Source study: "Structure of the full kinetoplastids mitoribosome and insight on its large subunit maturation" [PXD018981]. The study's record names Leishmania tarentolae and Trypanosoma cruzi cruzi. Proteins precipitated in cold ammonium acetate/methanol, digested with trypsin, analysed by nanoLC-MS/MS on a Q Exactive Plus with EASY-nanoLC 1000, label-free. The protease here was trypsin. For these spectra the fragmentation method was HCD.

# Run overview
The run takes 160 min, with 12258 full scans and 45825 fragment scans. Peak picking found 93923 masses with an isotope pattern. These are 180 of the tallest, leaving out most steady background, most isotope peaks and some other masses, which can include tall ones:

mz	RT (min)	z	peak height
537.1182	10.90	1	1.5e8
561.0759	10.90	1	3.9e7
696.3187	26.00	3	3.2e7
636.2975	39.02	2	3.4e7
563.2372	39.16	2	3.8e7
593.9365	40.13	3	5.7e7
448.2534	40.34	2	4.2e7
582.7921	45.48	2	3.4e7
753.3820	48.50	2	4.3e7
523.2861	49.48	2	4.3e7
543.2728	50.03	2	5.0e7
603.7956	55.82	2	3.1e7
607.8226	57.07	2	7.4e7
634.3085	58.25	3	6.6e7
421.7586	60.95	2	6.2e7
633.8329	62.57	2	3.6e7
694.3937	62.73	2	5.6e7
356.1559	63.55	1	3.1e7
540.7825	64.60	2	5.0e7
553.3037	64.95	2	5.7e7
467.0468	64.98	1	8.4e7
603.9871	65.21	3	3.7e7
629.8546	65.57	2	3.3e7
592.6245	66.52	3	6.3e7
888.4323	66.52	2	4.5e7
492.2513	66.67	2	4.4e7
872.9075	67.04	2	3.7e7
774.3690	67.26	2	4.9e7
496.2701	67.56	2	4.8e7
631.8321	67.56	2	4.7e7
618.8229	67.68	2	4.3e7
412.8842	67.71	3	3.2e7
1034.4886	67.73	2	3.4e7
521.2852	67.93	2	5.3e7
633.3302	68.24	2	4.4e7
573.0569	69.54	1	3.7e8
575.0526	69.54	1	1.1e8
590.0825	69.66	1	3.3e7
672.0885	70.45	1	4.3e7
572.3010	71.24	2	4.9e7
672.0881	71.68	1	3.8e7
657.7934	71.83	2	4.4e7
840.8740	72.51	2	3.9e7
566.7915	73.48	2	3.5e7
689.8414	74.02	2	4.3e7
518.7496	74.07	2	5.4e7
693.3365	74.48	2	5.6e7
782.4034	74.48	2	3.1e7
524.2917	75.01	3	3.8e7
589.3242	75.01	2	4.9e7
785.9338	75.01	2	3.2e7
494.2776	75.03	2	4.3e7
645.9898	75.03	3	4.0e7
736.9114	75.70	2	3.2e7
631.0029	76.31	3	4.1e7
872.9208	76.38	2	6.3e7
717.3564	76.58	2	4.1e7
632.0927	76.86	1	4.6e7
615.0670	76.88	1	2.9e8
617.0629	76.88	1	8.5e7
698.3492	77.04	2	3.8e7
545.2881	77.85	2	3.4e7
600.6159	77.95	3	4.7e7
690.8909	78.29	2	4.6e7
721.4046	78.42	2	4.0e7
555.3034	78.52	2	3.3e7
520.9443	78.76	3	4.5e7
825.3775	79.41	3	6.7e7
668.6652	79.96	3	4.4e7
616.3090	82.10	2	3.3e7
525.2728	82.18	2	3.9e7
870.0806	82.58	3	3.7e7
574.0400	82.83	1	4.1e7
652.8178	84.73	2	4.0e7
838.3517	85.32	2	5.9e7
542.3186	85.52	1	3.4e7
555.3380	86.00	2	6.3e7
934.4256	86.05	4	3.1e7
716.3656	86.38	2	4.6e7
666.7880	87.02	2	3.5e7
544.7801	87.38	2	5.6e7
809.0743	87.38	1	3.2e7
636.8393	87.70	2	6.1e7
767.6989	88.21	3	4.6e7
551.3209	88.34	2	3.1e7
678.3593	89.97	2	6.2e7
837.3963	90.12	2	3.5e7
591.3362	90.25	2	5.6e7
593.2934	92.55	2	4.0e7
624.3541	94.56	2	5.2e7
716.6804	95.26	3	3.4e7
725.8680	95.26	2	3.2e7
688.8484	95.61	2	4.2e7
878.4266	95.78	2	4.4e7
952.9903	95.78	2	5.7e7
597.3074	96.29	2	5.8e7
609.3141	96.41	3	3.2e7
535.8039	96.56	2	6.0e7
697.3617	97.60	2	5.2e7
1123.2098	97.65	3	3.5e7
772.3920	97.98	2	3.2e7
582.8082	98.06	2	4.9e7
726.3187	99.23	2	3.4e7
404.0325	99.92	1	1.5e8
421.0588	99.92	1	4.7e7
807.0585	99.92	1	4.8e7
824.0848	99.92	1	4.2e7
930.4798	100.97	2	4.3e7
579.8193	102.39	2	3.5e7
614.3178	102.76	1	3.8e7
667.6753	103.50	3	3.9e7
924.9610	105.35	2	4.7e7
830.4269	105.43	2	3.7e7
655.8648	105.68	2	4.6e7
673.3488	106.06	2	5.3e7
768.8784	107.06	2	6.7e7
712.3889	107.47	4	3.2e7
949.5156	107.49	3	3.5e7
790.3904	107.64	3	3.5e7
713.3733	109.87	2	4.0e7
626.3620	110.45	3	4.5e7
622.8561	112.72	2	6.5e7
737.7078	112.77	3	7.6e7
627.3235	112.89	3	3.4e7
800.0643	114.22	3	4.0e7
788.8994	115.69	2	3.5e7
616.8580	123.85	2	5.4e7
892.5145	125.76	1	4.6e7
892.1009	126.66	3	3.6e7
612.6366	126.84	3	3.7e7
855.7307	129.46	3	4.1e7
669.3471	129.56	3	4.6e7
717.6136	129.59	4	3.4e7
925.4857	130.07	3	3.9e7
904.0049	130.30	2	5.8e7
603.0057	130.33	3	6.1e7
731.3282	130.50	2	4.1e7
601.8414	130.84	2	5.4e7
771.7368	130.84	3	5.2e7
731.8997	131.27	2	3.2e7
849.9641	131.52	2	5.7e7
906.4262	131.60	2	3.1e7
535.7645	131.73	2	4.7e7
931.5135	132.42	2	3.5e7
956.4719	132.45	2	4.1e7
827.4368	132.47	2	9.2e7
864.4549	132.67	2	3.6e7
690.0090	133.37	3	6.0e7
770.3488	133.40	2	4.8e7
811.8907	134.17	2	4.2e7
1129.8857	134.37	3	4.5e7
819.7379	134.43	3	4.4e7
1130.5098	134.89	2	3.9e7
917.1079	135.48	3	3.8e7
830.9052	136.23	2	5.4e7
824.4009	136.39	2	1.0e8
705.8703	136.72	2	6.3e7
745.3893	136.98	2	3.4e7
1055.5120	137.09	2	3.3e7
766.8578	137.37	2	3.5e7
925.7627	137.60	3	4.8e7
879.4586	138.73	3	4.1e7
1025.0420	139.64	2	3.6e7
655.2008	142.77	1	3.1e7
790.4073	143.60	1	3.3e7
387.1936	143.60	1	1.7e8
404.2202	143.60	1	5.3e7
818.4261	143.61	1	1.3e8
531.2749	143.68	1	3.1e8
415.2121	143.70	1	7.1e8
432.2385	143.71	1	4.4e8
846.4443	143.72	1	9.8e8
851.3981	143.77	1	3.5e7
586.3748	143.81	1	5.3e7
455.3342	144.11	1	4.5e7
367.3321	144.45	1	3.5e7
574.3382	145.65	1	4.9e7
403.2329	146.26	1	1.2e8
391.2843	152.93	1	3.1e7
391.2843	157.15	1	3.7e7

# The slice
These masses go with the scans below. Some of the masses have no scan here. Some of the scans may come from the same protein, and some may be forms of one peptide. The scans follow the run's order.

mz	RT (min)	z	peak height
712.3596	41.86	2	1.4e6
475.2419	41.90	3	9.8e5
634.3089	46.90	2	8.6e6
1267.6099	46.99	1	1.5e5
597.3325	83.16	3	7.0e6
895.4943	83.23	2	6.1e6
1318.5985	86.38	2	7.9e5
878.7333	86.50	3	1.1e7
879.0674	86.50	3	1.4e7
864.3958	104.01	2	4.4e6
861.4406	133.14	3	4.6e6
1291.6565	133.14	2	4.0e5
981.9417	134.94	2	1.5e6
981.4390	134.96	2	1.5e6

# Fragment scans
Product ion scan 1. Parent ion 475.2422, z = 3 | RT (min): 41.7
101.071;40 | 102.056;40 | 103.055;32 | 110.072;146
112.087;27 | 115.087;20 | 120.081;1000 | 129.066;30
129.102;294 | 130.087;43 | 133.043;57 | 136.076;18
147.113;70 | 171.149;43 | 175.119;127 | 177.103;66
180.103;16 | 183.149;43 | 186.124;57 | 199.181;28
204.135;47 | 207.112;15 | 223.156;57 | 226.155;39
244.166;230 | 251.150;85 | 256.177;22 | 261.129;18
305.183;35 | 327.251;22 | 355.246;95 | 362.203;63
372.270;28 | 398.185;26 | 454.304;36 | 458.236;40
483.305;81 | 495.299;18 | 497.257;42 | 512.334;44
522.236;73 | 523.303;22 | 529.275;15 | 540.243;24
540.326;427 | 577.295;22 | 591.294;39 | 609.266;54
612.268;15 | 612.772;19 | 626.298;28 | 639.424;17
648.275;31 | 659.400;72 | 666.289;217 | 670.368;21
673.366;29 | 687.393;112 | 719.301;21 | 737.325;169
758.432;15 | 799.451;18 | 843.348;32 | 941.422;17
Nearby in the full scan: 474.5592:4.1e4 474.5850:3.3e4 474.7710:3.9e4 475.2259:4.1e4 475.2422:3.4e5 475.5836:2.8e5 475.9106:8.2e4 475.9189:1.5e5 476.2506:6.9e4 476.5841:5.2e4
Putative peptide: RVVQGFAGSC[Carbamidomethyl]GTGK
Est. probability: 99%
Competing matches: none
Source protein: G domain-containing protein (LtaPh_3232400, A0A640KQH9)
Assignments: 101.071 [imm(Q)] | 112.087 [imm(R-NH3)] | 120.081 [b2-NH3++] | 129.066 [int. AG] | 129.102 [y1-H2O] | 130.087 [y1-NH3] | 133.043 [imm(C(cam))] | 147.113 [y1] | 186.124 [y2-H2O] | 204.135 [y2] | 256.177 [b2] | 305.183 [y3] | 327.251 [a3] | 355.246 [b3] | 362.203 [y4] | 483.305 [b4] | 512.334 [a5] | 522.236 [y5] | 523.303 [b5-NH3] | 540.326 [b5] | 609.266 [y6] | 648.275 [y7-H2O] | 659.400 [a6] | 666.289 [y7] | 670.368 [b6-NH3] | 687.393 [b6] | 737.325 [y8] | 758.432 [b7] | 941.422 [y10]
Probably co-isolated: HLM[Oxidation]VEC[Carbamidomethyl]GKPIPK, charge 3, m/z 475.59; its peaks: 244.166 [y2] | 251.150 [b2] | 398.185 [b3] | 454.304 [y4] | 497.257 [b4] | 626.298 [b5] | 639.424 [y6] | 799.451 [y7] | 843.348 [b7]

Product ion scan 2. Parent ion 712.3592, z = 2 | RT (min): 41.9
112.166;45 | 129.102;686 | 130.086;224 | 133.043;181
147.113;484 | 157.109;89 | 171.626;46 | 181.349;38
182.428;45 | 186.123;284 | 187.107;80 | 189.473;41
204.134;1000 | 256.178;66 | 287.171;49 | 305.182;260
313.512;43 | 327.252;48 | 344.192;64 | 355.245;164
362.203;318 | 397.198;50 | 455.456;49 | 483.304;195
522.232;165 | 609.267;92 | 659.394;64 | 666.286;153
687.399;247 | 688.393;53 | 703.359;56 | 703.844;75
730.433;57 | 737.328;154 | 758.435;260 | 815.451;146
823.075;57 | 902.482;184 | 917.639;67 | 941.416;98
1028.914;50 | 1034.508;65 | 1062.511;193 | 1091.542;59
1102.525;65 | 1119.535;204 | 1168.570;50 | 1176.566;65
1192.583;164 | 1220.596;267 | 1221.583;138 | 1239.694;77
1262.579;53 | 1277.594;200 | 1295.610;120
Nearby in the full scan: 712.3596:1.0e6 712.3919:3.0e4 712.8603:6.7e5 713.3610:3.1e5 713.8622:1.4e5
The same neutral mass as scan 1, in a different charge state and at about the same time. The peaks in common include that scan's y2, y3, y4, y5, y6, y7, y8 and y10.
Putative peptide: RVVQGFAGSC[Carbamidomethyl]GTGK
Est. probability: 99%
Competing matches: none
Source protein: G domain-containing protein (LtaPh_3232400, A0A640KQH9)
Assignments: 129.102 [y1-H2O] | 130.086 [y1-NH3] | 133.043 [imm(C(cam))] | 147.113 [y1] | 186.123 [y2-H2O] | 187.107 [y2-NH3] | 204.134 [y2] | 256.178 [b2] | 287.171 [y3-H2O] | 305.182 [y3] | 327.252 [a3] | 344.192 [y4-H2O] | 355.245 [b3] | 362.203 [y4] | 483.304 [b4] | 522.232 [y5] | 609.267 [y6] | 659.394 [a6] | 666.286 [y7] | 687.399 [b6] | 703.359 [p-H2O++] | 703.844 [p-NH3++] | 730.433 [a7] | 737.328 [y8] | 758.435 [b7] | 815.451 [b8] | 902.482 [b9] | 941.416 [y10] | 1062.511 [b10] | 1091.542 [a11] | 1102.525 [b11-NH3] | 1119.535 [b11] | 1192.583 [a12] | 1220.596 [b12] | 1277.594 [b13]

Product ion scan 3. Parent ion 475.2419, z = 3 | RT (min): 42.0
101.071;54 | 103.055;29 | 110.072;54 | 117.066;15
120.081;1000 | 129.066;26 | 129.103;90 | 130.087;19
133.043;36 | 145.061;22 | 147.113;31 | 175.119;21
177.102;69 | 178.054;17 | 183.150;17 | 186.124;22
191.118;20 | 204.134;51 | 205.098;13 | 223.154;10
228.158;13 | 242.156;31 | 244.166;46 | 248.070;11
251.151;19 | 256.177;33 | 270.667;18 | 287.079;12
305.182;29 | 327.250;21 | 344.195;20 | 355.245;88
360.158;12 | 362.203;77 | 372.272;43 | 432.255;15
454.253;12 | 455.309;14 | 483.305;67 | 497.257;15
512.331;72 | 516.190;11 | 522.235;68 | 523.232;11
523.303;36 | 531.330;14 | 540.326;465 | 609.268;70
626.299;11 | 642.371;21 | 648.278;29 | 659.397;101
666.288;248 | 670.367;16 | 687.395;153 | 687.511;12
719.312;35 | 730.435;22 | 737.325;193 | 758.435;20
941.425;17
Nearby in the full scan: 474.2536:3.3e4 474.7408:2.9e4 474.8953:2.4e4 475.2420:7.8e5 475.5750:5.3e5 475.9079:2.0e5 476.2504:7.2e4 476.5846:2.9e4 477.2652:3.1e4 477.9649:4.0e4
The same neutral mass as scan 2, at another charge and at about the same time. Recurring here: scan 2's y1, y2, y3, y4, y5, y6, y7 and y8.
Putative peptide: RVVQGFAGSC[Carbamidomethyl]GTGK
Est. probability: 99%
Competing matches: none
Source protein: G domain-containing protein (LtaPh_3232400, A0A640KQH9)
Assignments: 101.071 [imm(Q)] | 117.066 [int. GS-CO] | 120.081 [b2-NH3++] | 129.066 [int. AG] | 129.103 [y1-H2O] | 130.087 [y1-NH3] | 133.043 [imm(C(cam))] | 145.061 [int. GS] | 147.113 [y1] | 177.102 [int. GF-CO] | 186.124 [y2-H2O] | 204.134 [y2] | 205.098 [int. GF] | 242.156 [b4++] | 248.070 [int. SC[Carbamidomethyl]] | 256.177 [b2] | 270.667 [b5++] | 305.182 [y3] | 327.250 [a3] | 344.195 [y4-H2O] | 355.245 [b3] | 360.158 [y8-H2O++] | 362.203 [y4] | 455.309 [a4] | 483.305 [b4] | 512.331 [a5] | 522.235 [y5] | 523.303 [b5-NH3] | 540.326 [b5] | 609.268 [y6] | 648.278 [y7-H2O] | 659.397 [a6] | 666.288 [y7] | 670.367 [b6-NH3] | 687.395 [b6] | 719.312 [y8-H2O] | 730.435 [a7] | 737.325 [y8] | 758.435 [b7]

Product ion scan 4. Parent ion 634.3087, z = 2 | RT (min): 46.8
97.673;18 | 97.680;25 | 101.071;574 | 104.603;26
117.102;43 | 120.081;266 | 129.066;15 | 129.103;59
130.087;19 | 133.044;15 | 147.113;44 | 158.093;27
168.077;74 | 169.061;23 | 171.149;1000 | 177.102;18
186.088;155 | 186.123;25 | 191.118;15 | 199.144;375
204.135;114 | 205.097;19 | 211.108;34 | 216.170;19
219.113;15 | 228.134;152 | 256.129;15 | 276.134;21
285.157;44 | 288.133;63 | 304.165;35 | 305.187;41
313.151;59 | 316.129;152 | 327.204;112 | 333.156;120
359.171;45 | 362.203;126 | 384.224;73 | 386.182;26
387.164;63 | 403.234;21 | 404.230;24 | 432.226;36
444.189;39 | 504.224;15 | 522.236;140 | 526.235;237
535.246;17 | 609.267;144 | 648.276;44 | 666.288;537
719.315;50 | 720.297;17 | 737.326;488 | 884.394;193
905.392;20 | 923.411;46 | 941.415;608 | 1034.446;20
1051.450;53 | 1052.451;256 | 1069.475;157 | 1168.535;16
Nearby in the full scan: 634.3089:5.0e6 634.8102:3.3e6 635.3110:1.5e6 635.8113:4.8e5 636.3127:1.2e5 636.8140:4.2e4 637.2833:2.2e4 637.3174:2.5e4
Relative to scan 2, this peptide measures about 156.10 Da lighter. Shared peaks include scan 2's y1, y2, y4, y5, y6, y7, y8 and y10. Shifted by that mass: that scan's b3 to 199.144 (b2 here), b4 to 327.204 (b3 here).
Putative peptide: VVQGFAGSC[Carbamidomethyl]GTGK
Est. probability: 99%
Competing matches: none
Source protein: G domain-containing protein (LtaPh_3232400, A0A640KQH9)
Assignments: 101.071 [imm(Q)] | 120.081 [imm(F)] | 129.066 [int. AG] | 129.103 [y1-H2O] | 130.087 [y1-NH3] | 133.044 [imm(C(cam))] | 147.113 [y1] | 158.093 [int. QG-CO] | 171.149 [a2] | 177.102 [int. GF-CO] | 186.088 [int. QG] | 186.123 [y2-H2O] | 191.118 [int. FA-CO] | 199.144 [b2] | 204.135 [y2] | 205.097 [int. GF] | 219.113 [int. FA] | 228.134 [int. VQ] | 276.134 [int. GFA] | 285.157 [int. VQG] | 327.204 [b3] | 333.156 [int. QGF] | 362.203 [y4] | 384.224 [b4] | 432.226 [int. VQGF] | 504.224 [y5-H2O] | 522.236 [y5] | 526.235 [y11-H2O++] | 535.246 [y11++] | 609.267 [y6] | 648.276 [y7-H2O] | 666.288 [y7] | 719.315 [y8-H2O] | 720.297 [y8-NH3] | 737.326 [y8] | 884.394 [y9] | 923.411 [y10-H2O] | 941.415 [y10] | 1052.451 [y11-NH3] | 1069.475 [y11] | 1168.535 [y12]

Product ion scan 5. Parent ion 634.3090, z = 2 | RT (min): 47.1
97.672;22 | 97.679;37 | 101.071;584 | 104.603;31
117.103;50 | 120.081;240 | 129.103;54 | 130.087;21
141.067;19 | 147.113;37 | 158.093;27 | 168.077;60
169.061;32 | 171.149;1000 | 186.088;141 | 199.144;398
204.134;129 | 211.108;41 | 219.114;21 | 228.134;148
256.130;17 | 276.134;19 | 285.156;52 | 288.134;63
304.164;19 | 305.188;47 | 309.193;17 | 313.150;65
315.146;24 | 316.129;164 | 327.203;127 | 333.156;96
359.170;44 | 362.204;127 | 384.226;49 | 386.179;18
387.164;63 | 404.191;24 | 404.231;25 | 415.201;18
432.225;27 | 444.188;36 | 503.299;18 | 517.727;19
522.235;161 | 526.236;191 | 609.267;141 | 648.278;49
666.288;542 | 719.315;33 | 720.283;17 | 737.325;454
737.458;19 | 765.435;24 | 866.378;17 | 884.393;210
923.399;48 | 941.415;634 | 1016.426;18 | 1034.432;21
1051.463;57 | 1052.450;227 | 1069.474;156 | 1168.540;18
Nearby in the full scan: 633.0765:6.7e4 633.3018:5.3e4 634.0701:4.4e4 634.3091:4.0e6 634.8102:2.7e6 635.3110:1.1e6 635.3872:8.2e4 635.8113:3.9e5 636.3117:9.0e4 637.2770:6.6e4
The same precursor as scan 4 and at about the same time. The peaks in common include scan 4's y5, y6, y7, y8, y9, y10, y11 and y12.
Putative peptide: VVQGFAGSC[Carbamidomethyl]GTGK
Est. probability: 99%
Competing matches: none
Source protein: G domain-containing protein (LtaPh_3232400, A0A640KQH9)
Assignments: 101.071 [imm(Q)] | 120.081 [imm(F)] | 129.103 [y1-H2O] | 130.087 [y1-NH3] | 147.113 [y1] | 158.093 [int. QG-CO] | 171.149 [a2] | 186.088 [int. QG] | 199.144 [b2] | 204.134 [y2] | 219.114 [int. FA] | 228.134 [int. VQ] | 276.134 [int. GFA] | 285.156 [int. VQG] | 309.193 [b3-H2O] | 327.203 [b3] | 333.156 [int. QGF] | 362.204 [y4] | 384.226 [b4] | 404.191 [int. QGFA] | 432.225 [int. VQGF] | 522.235 [y5] | 526.236 [y11-H2O++] | 609.267 [y6] | 648.278 [y7-H2O] | 666.288 [y7] | 719.315 [y8-H2O] | 737.325 [y8] | 866.378 [y9-H2O] | 884.393 [y9] | 923.399 [y10-H2O] | 941.415 [y10] | 1051.463 [y11-H2O] | 1052.450 [y11-NH3] | 1069.474 [y11] | 1168.540 [y12]

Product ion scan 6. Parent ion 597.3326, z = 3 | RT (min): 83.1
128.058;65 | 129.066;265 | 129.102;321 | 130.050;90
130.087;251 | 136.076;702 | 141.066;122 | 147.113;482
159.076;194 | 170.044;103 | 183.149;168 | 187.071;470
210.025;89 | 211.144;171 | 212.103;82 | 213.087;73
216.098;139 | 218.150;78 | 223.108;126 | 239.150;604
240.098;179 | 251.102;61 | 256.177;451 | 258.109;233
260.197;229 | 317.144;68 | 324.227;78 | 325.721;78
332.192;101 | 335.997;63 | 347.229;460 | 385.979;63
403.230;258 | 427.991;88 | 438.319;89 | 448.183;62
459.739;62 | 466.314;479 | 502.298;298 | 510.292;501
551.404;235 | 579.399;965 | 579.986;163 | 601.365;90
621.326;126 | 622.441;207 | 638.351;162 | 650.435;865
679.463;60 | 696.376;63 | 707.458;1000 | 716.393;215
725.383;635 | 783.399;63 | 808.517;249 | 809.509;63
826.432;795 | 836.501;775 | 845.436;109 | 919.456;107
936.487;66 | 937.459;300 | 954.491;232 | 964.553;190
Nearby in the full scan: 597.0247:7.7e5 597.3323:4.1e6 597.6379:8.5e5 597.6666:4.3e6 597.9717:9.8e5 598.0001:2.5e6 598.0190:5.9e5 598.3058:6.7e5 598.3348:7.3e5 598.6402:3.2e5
Putative peptide: VRPLLAGEQTSQYSLK
Est. probability: 99%
Competing matches: none
Source protein: G domain-containing protein (LtaPh_3232400, A0A640KQH9)
Assignments: 129.066 [int. AG] | 129.102 [y1-H2O] | 130.087 [y1-NH3] | 136.076 [imm(Y)] | 147.113 [y1] | 159.076 [int. GE-CO] | 183.149 [int. PL-CO] | 187.071 [int. GE] | 211.144 [int. PL] | 216.098 [int. SQ] | 223.108 [int. YS-CO] | 239.150 [b2-NH3] | 240.098 [int. EQ-H2O] | 251.102 [int. YS] | 256.177 [b2] | 258.109 [int. EQ] | 260.197 [y2] | 317.144 [int. QTS] | 324.227 [int. PLL] | 325.721 [b6++] | 347.229 [y3] | 438.319 [a4] | 466.314 [b4] | 510.292 [y4] | 551.404 [a5] | 579.399 [b5] | 621.326 [y5-NH3] | 622.441 [a6] | 638.351 [y5] | 650.435 [b6] | 679.463 [a7] | 707.458 [b7] | 725.383 [y6] | 826.432 [y7] | 836.501 [b8] | 936.487 [y8-H2O] | 937.459 [y8-NH3] | 954.491 [y8] | 964.553 [b9]
Probably co-isolated: KKFEYSYEDVVANAK, charge 3, m/z 597.64; its peaks: 218.150 [y2] | 332.192 [y3] | 403.230 [y4] | 502.298 [y5] | 601.365 [y6] | 696.376 [b5] | 716.393 [y7] | 783.399 [b6] | 845.436 [y8]

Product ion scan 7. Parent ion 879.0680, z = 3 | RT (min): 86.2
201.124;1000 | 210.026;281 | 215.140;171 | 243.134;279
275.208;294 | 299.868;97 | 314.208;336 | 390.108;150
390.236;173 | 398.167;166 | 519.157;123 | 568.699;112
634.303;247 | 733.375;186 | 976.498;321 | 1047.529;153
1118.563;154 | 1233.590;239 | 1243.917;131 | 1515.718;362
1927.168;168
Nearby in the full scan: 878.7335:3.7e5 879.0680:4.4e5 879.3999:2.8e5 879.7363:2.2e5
Putative peptide: SILESAC[Carbamidomethyl]NDEPGQDAAGSVVDEDKK with an M+1 precursor
Est. probability: 90%
Competing matches: none
Source protein: G domain-containing protein (LtaPh_3232400, A0A640KQH9)
Assignments: 201.124 [b2] | 215.140 [int. LE-CO] | 243.134 [int. LE] | 275.208 [y2] | 314.208 [b3] | 390.108 [int. C[Carbamidomethyl]ND] | 390.236 [y3] | 398.167 [int. PGQD] | 634.303 [y5] | 733.375 [y6] | 976.498 [y9] | 1047.529 [y10] | 1118.563 [y11] | 1233.590 [y12] | 1515.718 [y15]

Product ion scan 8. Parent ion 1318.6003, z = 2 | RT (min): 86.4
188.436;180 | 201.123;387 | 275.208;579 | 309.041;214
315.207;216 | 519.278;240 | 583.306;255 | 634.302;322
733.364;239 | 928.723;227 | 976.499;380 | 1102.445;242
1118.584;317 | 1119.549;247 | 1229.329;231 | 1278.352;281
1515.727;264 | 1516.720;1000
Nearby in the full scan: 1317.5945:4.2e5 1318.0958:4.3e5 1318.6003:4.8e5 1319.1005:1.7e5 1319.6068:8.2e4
Putative peptide: SILESAC[Carbamidomethyl]NDEPGQDAAGSVVDEDKK with an M+2 precursor
Est. probability: 90%
Competing matches: none
Source protein: G domain-containing protein (LtaPh_3232400, A0A640KQH9)
Assignments: 201.123 [b2] | 275.208 [y2] | 519.278 [y4] | 583.306 [b6-H2O] | 634.302 [y5] | 733.364 [y6] | 976.499 [y9] | 1102.445 [b10-NH3] | 1118.584 [y11] | 1515.727 [y15] | 1516.720 [y15 isotope]

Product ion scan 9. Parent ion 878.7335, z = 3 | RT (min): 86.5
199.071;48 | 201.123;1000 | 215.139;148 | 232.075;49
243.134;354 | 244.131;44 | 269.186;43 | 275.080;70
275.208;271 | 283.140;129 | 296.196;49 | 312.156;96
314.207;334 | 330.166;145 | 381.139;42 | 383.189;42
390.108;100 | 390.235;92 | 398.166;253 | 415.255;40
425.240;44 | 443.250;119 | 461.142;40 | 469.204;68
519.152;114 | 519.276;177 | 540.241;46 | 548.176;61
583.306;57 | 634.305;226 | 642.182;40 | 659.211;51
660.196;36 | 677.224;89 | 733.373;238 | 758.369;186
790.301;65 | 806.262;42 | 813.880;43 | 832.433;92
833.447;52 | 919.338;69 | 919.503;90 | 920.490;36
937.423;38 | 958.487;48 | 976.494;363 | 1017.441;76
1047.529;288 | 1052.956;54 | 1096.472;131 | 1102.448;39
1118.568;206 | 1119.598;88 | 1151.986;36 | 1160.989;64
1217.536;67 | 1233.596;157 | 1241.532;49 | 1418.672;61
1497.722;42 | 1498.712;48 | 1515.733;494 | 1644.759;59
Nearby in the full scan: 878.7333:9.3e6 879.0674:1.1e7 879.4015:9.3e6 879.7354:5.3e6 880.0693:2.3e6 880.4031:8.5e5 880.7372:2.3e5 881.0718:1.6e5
Putative peptide: SILESAC[Carbamidomethyl]NDEPGQDAAGSVVDEDKK
Est. probability: 99%
Competing matches: none
Source protein: G domain-containing protein (LtaPh_3232400, A0A640KQH9)
Assignments: 201.123 [b2] | 215.139 [int. LE-CO] | 232.075 [int. AC[Carbamidomethyl]] | 243.134 [int. LE] | 244.131 [int. DK] | 275.080 [int. C[Carbamidomethyl]N] | 275.208 [y2] | 283.140 [int. PGQ] | 296.196 [b3-H2O] | 312.156 [int. LES-H2O] | 314.207 [b3] | 330.166 [int. LES] | 390.108 [int. C[Carbamidomethyl]ND] | 390.235 [y3] | 398.166 [int. PGQD] | 415.255 [a4] | 425.240 [b4-H2O] | 443.250 [b4] | 461.142 [int. AC[Carbamidomethyl]ND] | 469.204 [int. PGQDA] | 519.152 [int. C[Carbamidomethyl]NDE] | 519.276 [y4] | 540.241 [int. PGQDAA] | 583.306 [b6-H2O] | 634.305 [y5] | 733.373 [y6] | 758.369 [y15++] | 813.880 [y16-H2O++] | 832.433 [y7] | 937.423 [y18++] | 958.487 [y9-H2O] | 976.494 [y9] | 1017.441 [y19++] | 1047.529 [y10] | 1052.956 [y20++] | 1096.472 [y21++] | 1118.568 [y11] | 1151.986 [y22-H2O++] | 1160.989 [y22++] | 1217.536 [y23++] | 1233.596 [y12] | 1418.672 [y14] | 1497.722 [y15-H2O] | 1498.712 [y15-NH3] | 1515.733 [y15] | 1644.759 [y16]

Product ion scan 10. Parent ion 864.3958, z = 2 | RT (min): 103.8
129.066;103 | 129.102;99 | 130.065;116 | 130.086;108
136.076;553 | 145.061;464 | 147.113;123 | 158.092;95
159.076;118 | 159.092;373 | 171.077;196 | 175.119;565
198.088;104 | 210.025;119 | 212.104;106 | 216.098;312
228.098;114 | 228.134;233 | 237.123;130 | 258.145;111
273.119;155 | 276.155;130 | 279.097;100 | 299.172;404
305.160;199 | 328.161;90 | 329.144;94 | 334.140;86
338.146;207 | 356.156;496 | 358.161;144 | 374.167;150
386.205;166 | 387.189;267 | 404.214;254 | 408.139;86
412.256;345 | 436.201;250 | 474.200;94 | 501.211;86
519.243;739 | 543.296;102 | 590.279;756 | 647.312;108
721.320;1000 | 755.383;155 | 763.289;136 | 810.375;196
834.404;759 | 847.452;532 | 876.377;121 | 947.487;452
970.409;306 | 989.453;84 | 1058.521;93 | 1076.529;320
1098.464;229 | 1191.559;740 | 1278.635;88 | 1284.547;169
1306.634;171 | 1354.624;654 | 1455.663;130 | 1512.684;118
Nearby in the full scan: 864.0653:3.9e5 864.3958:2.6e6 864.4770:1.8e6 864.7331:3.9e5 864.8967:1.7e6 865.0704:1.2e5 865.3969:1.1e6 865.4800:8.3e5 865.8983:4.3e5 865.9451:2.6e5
Putative peptide: SGAGTYDELLMADQEK
Est. probability: 99%
Competing matches: none
Source protein: G domain-containing protein (LtaPh_3232400, A0A640KQH9)
Assignments: 129.066 [int. GA] | 129.102 [y1-H2O] | 130.086 [y1-NH3] | 136.076 [imm(Y)] | 145.061 [b2] | 147.113 [y1] | 159.076 [int. GT] | 198.088 [b3-H2O] | 216.098 [b3] | 258.145 [y2-H2O] | 273.119 [b4] | 276.155 [y2] | 279.097 [int. YD] | 356.156 [b5-H2O] | 358.161 [int. DEL] | 374.167 [b5] | 386.205 [y3-H2O] | 387.189 [y3-NH3] | 404.214 [y3] | 408.139 [int. YDE] | 519.243 [y4] | 590.279 [y5] | 721.320 [y6] | 763.289 [b8-H2O] | 834.404 [y7] | 876.377 [b9-H2O] | 947.487 [y8] | 989.453 [b10-H2O] | 1058.521 [y9-H2O] | 1076.529 [y9] | 1191.559 [y10] | 1354.624 [y11] | 1455.663 [y12] | 1512.684 [y13]

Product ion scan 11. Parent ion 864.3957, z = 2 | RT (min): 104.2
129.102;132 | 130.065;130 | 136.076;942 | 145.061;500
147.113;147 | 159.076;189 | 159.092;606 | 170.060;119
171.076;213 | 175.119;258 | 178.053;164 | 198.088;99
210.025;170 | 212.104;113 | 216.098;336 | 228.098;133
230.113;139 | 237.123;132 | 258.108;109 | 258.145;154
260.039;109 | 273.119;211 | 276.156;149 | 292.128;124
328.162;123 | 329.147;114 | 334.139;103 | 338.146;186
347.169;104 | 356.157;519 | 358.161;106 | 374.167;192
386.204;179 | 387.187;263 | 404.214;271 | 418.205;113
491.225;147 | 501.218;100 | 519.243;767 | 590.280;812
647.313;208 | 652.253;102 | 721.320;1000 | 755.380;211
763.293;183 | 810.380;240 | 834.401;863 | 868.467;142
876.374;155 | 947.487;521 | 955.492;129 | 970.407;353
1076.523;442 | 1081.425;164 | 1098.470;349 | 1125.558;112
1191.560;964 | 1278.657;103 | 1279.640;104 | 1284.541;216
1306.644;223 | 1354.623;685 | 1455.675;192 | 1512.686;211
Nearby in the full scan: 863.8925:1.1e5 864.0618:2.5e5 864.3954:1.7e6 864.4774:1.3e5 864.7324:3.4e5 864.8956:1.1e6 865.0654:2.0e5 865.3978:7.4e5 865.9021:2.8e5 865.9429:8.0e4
The same precursor as scan 10 and at about the same time. Shared peaks include that scan's y6, y7, y8, y9, y10, y11, y12 and y13.
Putative peptide: SGAGTYDELLMADQEK
Est. probability: 99%
Competing matches: none
Source protein: G domain-containing protein (LtaPh_3232400, A0A640KQH9)
Assignments: 129.102 [y1-H2O] | 136.076 [imm(Y)] | 145.061 [b2] | 147.113 [y1] | 159.076 [int. GT] | 198.088 [b3-H2O] | 212.104 [int. AGT-H2O] | 216.098 [b3] | 230.113 [int. AGT] | 258.108 [int. QE] | 258.145 [y2-H2O] | 273.119 [b4] | 276.156 [y2] | 356.157 [b5-H2O] | 358.161 [int. DEL] | 374.167 [b5] | 386.204 [y3-H2O] | 387.187 [y3-NH3] | 404.214 [y3] | 519.243 [y4] | 590.280 [y5] | 652.253 [b7] | 721.320 [y6] | 763.293 [b8-H2O] | 834.401 [y7] | 876.374 [b9-H2O] | 947.487 [y8] | 1076.523 [y9] | 1191.560 [y10] | 1354.623 [y11] | 1455.675 [y12] | 1512.686 [y13]

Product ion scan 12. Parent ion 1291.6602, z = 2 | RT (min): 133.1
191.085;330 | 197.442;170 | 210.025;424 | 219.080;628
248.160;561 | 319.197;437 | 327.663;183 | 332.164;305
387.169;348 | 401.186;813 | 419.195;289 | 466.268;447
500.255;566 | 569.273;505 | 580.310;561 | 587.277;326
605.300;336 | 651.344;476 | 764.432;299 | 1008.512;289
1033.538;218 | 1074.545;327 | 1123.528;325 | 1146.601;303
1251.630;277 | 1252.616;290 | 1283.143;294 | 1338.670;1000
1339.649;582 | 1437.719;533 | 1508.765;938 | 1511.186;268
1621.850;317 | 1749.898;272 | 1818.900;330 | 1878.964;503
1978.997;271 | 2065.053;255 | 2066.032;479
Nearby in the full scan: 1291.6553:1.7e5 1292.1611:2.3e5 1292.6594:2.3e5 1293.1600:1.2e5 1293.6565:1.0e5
Putative peptide: SMISVSVEQLAVSKDDELANFATK
Est. probability: 99%
Competing matches: none
Source protein: G domain-containing protein (LtaPh_3232400, A0A640KQH9)
Assignments: 191.085 [a2] | 219.080 [b2] | 248.160 [y2] | 319.197 [y3] | 332.164 [b3] | 401.186 [b4-H2O] | 419.195 [b4] | 466.268 [y4] | 500.255 [b5-H2O] | 580.310 [y5] | 587.277 [b6-H2O] | 605.300 [b6] | 651.344 [y6] | 764.432 [y7] | 1008.512 [y9] | 1074.545 [b10] | 1123.528 [y10] | 1251.630 [y11] | 1283.143 [p-NH3++] | 1338.670 [y12] | 1437.719 [y13] | 1508.765 [y14] | 1621.850 [y15] | 1749.898 [y16] | 1818.900 [b17] | 1878.964 [y17] | 2065.053 [y19]

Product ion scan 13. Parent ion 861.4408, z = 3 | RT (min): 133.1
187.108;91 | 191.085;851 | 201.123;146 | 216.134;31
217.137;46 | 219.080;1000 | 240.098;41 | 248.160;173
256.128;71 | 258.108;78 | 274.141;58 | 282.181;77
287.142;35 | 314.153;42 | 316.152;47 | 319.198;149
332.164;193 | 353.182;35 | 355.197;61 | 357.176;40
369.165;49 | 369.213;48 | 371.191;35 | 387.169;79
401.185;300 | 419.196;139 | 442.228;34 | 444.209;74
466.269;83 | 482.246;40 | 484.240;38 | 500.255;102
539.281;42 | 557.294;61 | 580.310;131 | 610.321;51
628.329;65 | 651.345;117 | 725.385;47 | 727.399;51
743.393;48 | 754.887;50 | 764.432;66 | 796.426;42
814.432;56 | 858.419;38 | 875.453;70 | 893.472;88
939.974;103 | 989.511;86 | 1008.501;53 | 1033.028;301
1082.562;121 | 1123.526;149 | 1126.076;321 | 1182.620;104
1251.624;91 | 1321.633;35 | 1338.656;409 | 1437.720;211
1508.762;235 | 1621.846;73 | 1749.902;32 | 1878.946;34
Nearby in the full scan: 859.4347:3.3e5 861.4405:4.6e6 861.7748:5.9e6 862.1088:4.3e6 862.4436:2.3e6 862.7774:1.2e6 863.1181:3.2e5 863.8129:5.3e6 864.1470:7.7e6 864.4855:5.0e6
The same neutral mass as scan 12, in a different charge state and at about the same time. Shared peaks include that scan's y10, y11, y12, y13, y14, y15, y16 and y17.
Putative peptide: SMISVSVEQLAVSKDDELANFATK
Est. probability: 99%
Competing matches: none
Source protein: G domain-containing protein (LtaPh_3232400, A0A640KQH9)
Assignments: 187.108 [int. SV] | 191.085 [a2] | 201.123 [int. IS] | 216.134 [int. SK] | 219.080 [b2] | 240.098 [int. EQ-H2O] | 248.160 [y2] | 256.128 [int. SVS-H2O] | 258.108 [int. EQ] | 274.141 [int. SVS] | 314.153 [b3-H2O] | 316.152 [int. SVE] | 319.198 [y3] | 332.164 [b3] | 353.182 [int. EQL-H2O] | 357.176 [int. VEQ] | 371.191 [int. EQL] | 401.185 [b4-H2O] | 419.196 [b4] | 442.228 [int. EQLA] | 444.209 [int. SVEQ] | 466.269 [y4] | 500.255 [b5-H2O] | 580.310 [y5] | 651.345 [y6] | 754.887 [y14++] | 764.432 [y7] | 875.453 [y16++] | 893.472 [y8] | 939.974 [y17++] | 989.511 [y18++] | 1008.501 [y9] | 1033.028 [y19++] | 1082.562 [y20++] | 1123.526 [y10] | 1126.076 [y21++] | 1182.620 [y22++] | 1251.624 [y11] | 1321.633 [y12-NH3] | 1338.656 [y12] | 1437.720 [y13] | 1508.762 [y14] | 1621.846 [y15] | 1749.902 [y16] | 1878.946 [y17]

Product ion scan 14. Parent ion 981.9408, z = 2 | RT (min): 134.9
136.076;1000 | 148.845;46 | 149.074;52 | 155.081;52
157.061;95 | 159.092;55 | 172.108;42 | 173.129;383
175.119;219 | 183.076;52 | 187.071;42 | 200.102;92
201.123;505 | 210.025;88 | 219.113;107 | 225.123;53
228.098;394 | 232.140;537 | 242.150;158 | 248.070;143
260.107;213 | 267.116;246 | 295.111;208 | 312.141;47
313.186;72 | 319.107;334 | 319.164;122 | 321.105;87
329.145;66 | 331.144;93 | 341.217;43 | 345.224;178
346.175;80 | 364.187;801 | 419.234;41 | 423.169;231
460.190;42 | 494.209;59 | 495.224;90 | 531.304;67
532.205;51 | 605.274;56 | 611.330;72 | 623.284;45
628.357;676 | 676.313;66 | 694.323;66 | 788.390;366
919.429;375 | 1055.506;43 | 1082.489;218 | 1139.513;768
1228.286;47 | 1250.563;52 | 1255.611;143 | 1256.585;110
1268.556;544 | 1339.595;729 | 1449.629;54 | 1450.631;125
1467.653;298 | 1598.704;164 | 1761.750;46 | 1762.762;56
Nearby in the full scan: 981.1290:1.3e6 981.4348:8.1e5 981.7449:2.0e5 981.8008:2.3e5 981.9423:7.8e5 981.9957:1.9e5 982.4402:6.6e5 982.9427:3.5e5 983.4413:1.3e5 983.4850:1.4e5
Putative peptide: SIYMQAEGYMC[Carbamidomethyl]PWLGR with an M+1 precursor
Est. probability: 99%
Competing matches: none
Source protein: G domain-containing protein (LtaPh_3232400, A0A640KQH9)
Assignments: 136.076 [imm(Y)] | 159.092 [imm(W)] | 172.108 [int. QA-CO] | 173.129 [a2] | 175.119 [y1] | 187.071 [int. EG] | 200.102 [int. QA] | 201.123 [b2] | 232.140 [y2] | 260.107 [int. MQ] | 267.116 [int. YM-CO] | 295.111 [int. YM] | 329.145 [int. QAE] | 331.144 [int. MQA] | 345.224 [y3] | 346.175 [b3-H2O] | 364.187 [b3] | 423.169 [int. YMQ] | 460.190 [int. MQAE] | 494.209 [int. YMQA] | 495.224 [b4] | 531.304 [y4] | 605.274 [b5-H2O] | 611.330 [y5-NH3] | 623.284 [b5] | 628.357 [y5] | 676.313 [b6-H2O] | 694.323 [b6] | 788.390 [y6] | 919.429 [y7] | 1082.489 [y8] | 1139.513 [y9] | 1268.556 [y10] | 1339.595 [y11] | 1449.629 [y12-H2O] | 1450.631 [y12-NH3] | 1467.653 [y12] | 1598.704 [y13] | 1761.750 [y14] | 1762.762 [y14 isotope]

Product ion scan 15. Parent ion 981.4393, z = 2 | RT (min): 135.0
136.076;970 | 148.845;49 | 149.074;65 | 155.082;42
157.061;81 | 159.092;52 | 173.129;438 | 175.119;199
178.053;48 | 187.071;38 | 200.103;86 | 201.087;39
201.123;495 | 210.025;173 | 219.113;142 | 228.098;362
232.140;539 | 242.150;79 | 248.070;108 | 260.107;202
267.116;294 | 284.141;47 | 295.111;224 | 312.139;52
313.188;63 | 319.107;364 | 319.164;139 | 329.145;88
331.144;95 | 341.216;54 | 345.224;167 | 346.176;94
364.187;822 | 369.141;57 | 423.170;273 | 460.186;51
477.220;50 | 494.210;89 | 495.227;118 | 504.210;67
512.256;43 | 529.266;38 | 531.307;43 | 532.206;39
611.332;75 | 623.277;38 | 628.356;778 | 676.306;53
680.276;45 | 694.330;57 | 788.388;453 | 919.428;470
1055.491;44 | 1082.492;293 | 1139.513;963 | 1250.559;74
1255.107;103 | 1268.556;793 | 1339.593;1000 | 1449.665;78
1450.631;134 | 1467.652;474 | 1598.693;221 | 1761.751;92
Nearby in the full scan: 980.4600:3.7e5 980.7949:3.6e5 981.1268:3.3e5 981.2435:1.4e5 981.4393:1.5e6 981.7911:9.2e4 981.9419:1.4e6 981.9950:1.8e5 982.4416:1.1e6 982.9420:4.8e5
Putative peptide: SIYMQAEGYMC[Carbamidomethyl]PWLGR
Est. probability: 99%
Competing matches: none
Source protein: G domain-containing protein (LtaPh_3232400, A0A640KQH9)
Assignments: 136.076 [imm(Y)] | 159.092 [imm(W)] | 173.129 [a2] | 175.119 [y1] | 187.071 [int. EG] | 200.103 [int. QA] | 201.087 [int. AE] | 201.123 [b2] | 232.140 [y2] | 260.107 [int. MQ] | 267.116 [int. YM-CO] | 284.141 [int. PW] | 295.111 [int. YM] | 329.145 [int. QAE] | 331.144 [int. MQA] | 345.224 [y3] | 346.176 [b3-H2O] | 364.187 [b3] | 423.170 [int. YMQ] | 460.186 [int. MQAE] | 477.220 [b4-H2O] | 494.210 [int. YMQA] | 495.227 [b4] | 531.307 [y4] | 611.332 [y5-NH3] | 628.356 [y5] | 676.306 [b6-H2O] | 694.330 [b6] | 788.388 [y6] | 919.428 [y7] | 1082.492 [y8] | 1139.513 [y9] | 1268.556 [y10] | 1339.593 [y11] | 1450.631 [y12-NH3] | 1467.652 [y12] | 1598.693 [y13] | 1761.751 [y14]

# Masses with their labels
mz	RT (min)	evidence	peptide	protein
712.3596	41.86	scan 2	RVVQGFAGSC[Carbamidomethyl]GTGK	G domain-containing protein (A0A640KQH9)
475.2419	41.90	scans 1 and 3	RVVQGFAGSC[Carbamidomethyl]GTGK	G domain-containing protein (A0A640KQH9)
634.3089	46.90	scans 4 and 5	VVQGFAGSC[Carbamidomethyl]GTGK	G domain-containing protein (A0A640KQH9)
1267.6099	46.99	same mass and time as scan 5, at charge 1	VVQGFAGSC[Carbamidomethyl]GTGK	G domain-containing protein (A0A640KQH9)
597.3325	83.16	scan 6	VRPLLAGEQTSQYSLK	G domain-containing protein (A0A640KQH9)
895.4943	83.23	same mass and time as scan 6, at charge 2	VRPLLAGEQTSQYSLK	G domain-containing protein (A0A640KQH9)
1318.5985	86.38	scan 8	SILESAC[Carbamidomethyl]NDEPGQDAAGSVVDEDKK with an M+2 precursor	G domain-containing protein (A0A640KQH9)
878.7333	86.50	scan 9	SILESAC[Carbamidomethyl]NDEPGQDAAGSVVDEDKK	G domain-containing protein (A0A640KQH9)
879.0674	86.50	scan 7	SILESAC[Carbamidomethyl]NDEPGQDAAGSVVDEDKK with an M+1 precursor	G domain-containing protein (A0A640KQH9)
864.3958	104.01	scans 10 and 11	SGAGTYDELLMADQEK	G domain-containing protein (A0A640KQH9)
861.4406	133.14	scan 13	SMISVSVEQLAVSKDDELANFATK	G domain-containing protein (A0A640KQH9)
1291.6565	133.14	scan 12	SMISVSVEQLAVSKDDELANFATK	G domain-containing protein (A0A640KQH9)
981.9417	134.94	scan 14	SIYMQAEGYMC[Carbamidomethyl]PWLGR with an M+1 precursor	G domain-containing protein (A0A640KQH9)
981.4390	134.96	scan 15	SIYMQAEGYMC[Carbamidomethyl]PWLGR	G domain-containing protein (A0A640KQH9)

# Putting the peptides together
- Scans 1, 2, 3, 4, 5, 6, 7, 8, 9, 10, 11, 12, 13, 14 and 15: 7 peptides of G domain-containing protein (LtaPh_3232400, A0A640KQH9). These scans cover residues 493-533, 607-646, 703-718 and 723-736 of its 774 residues.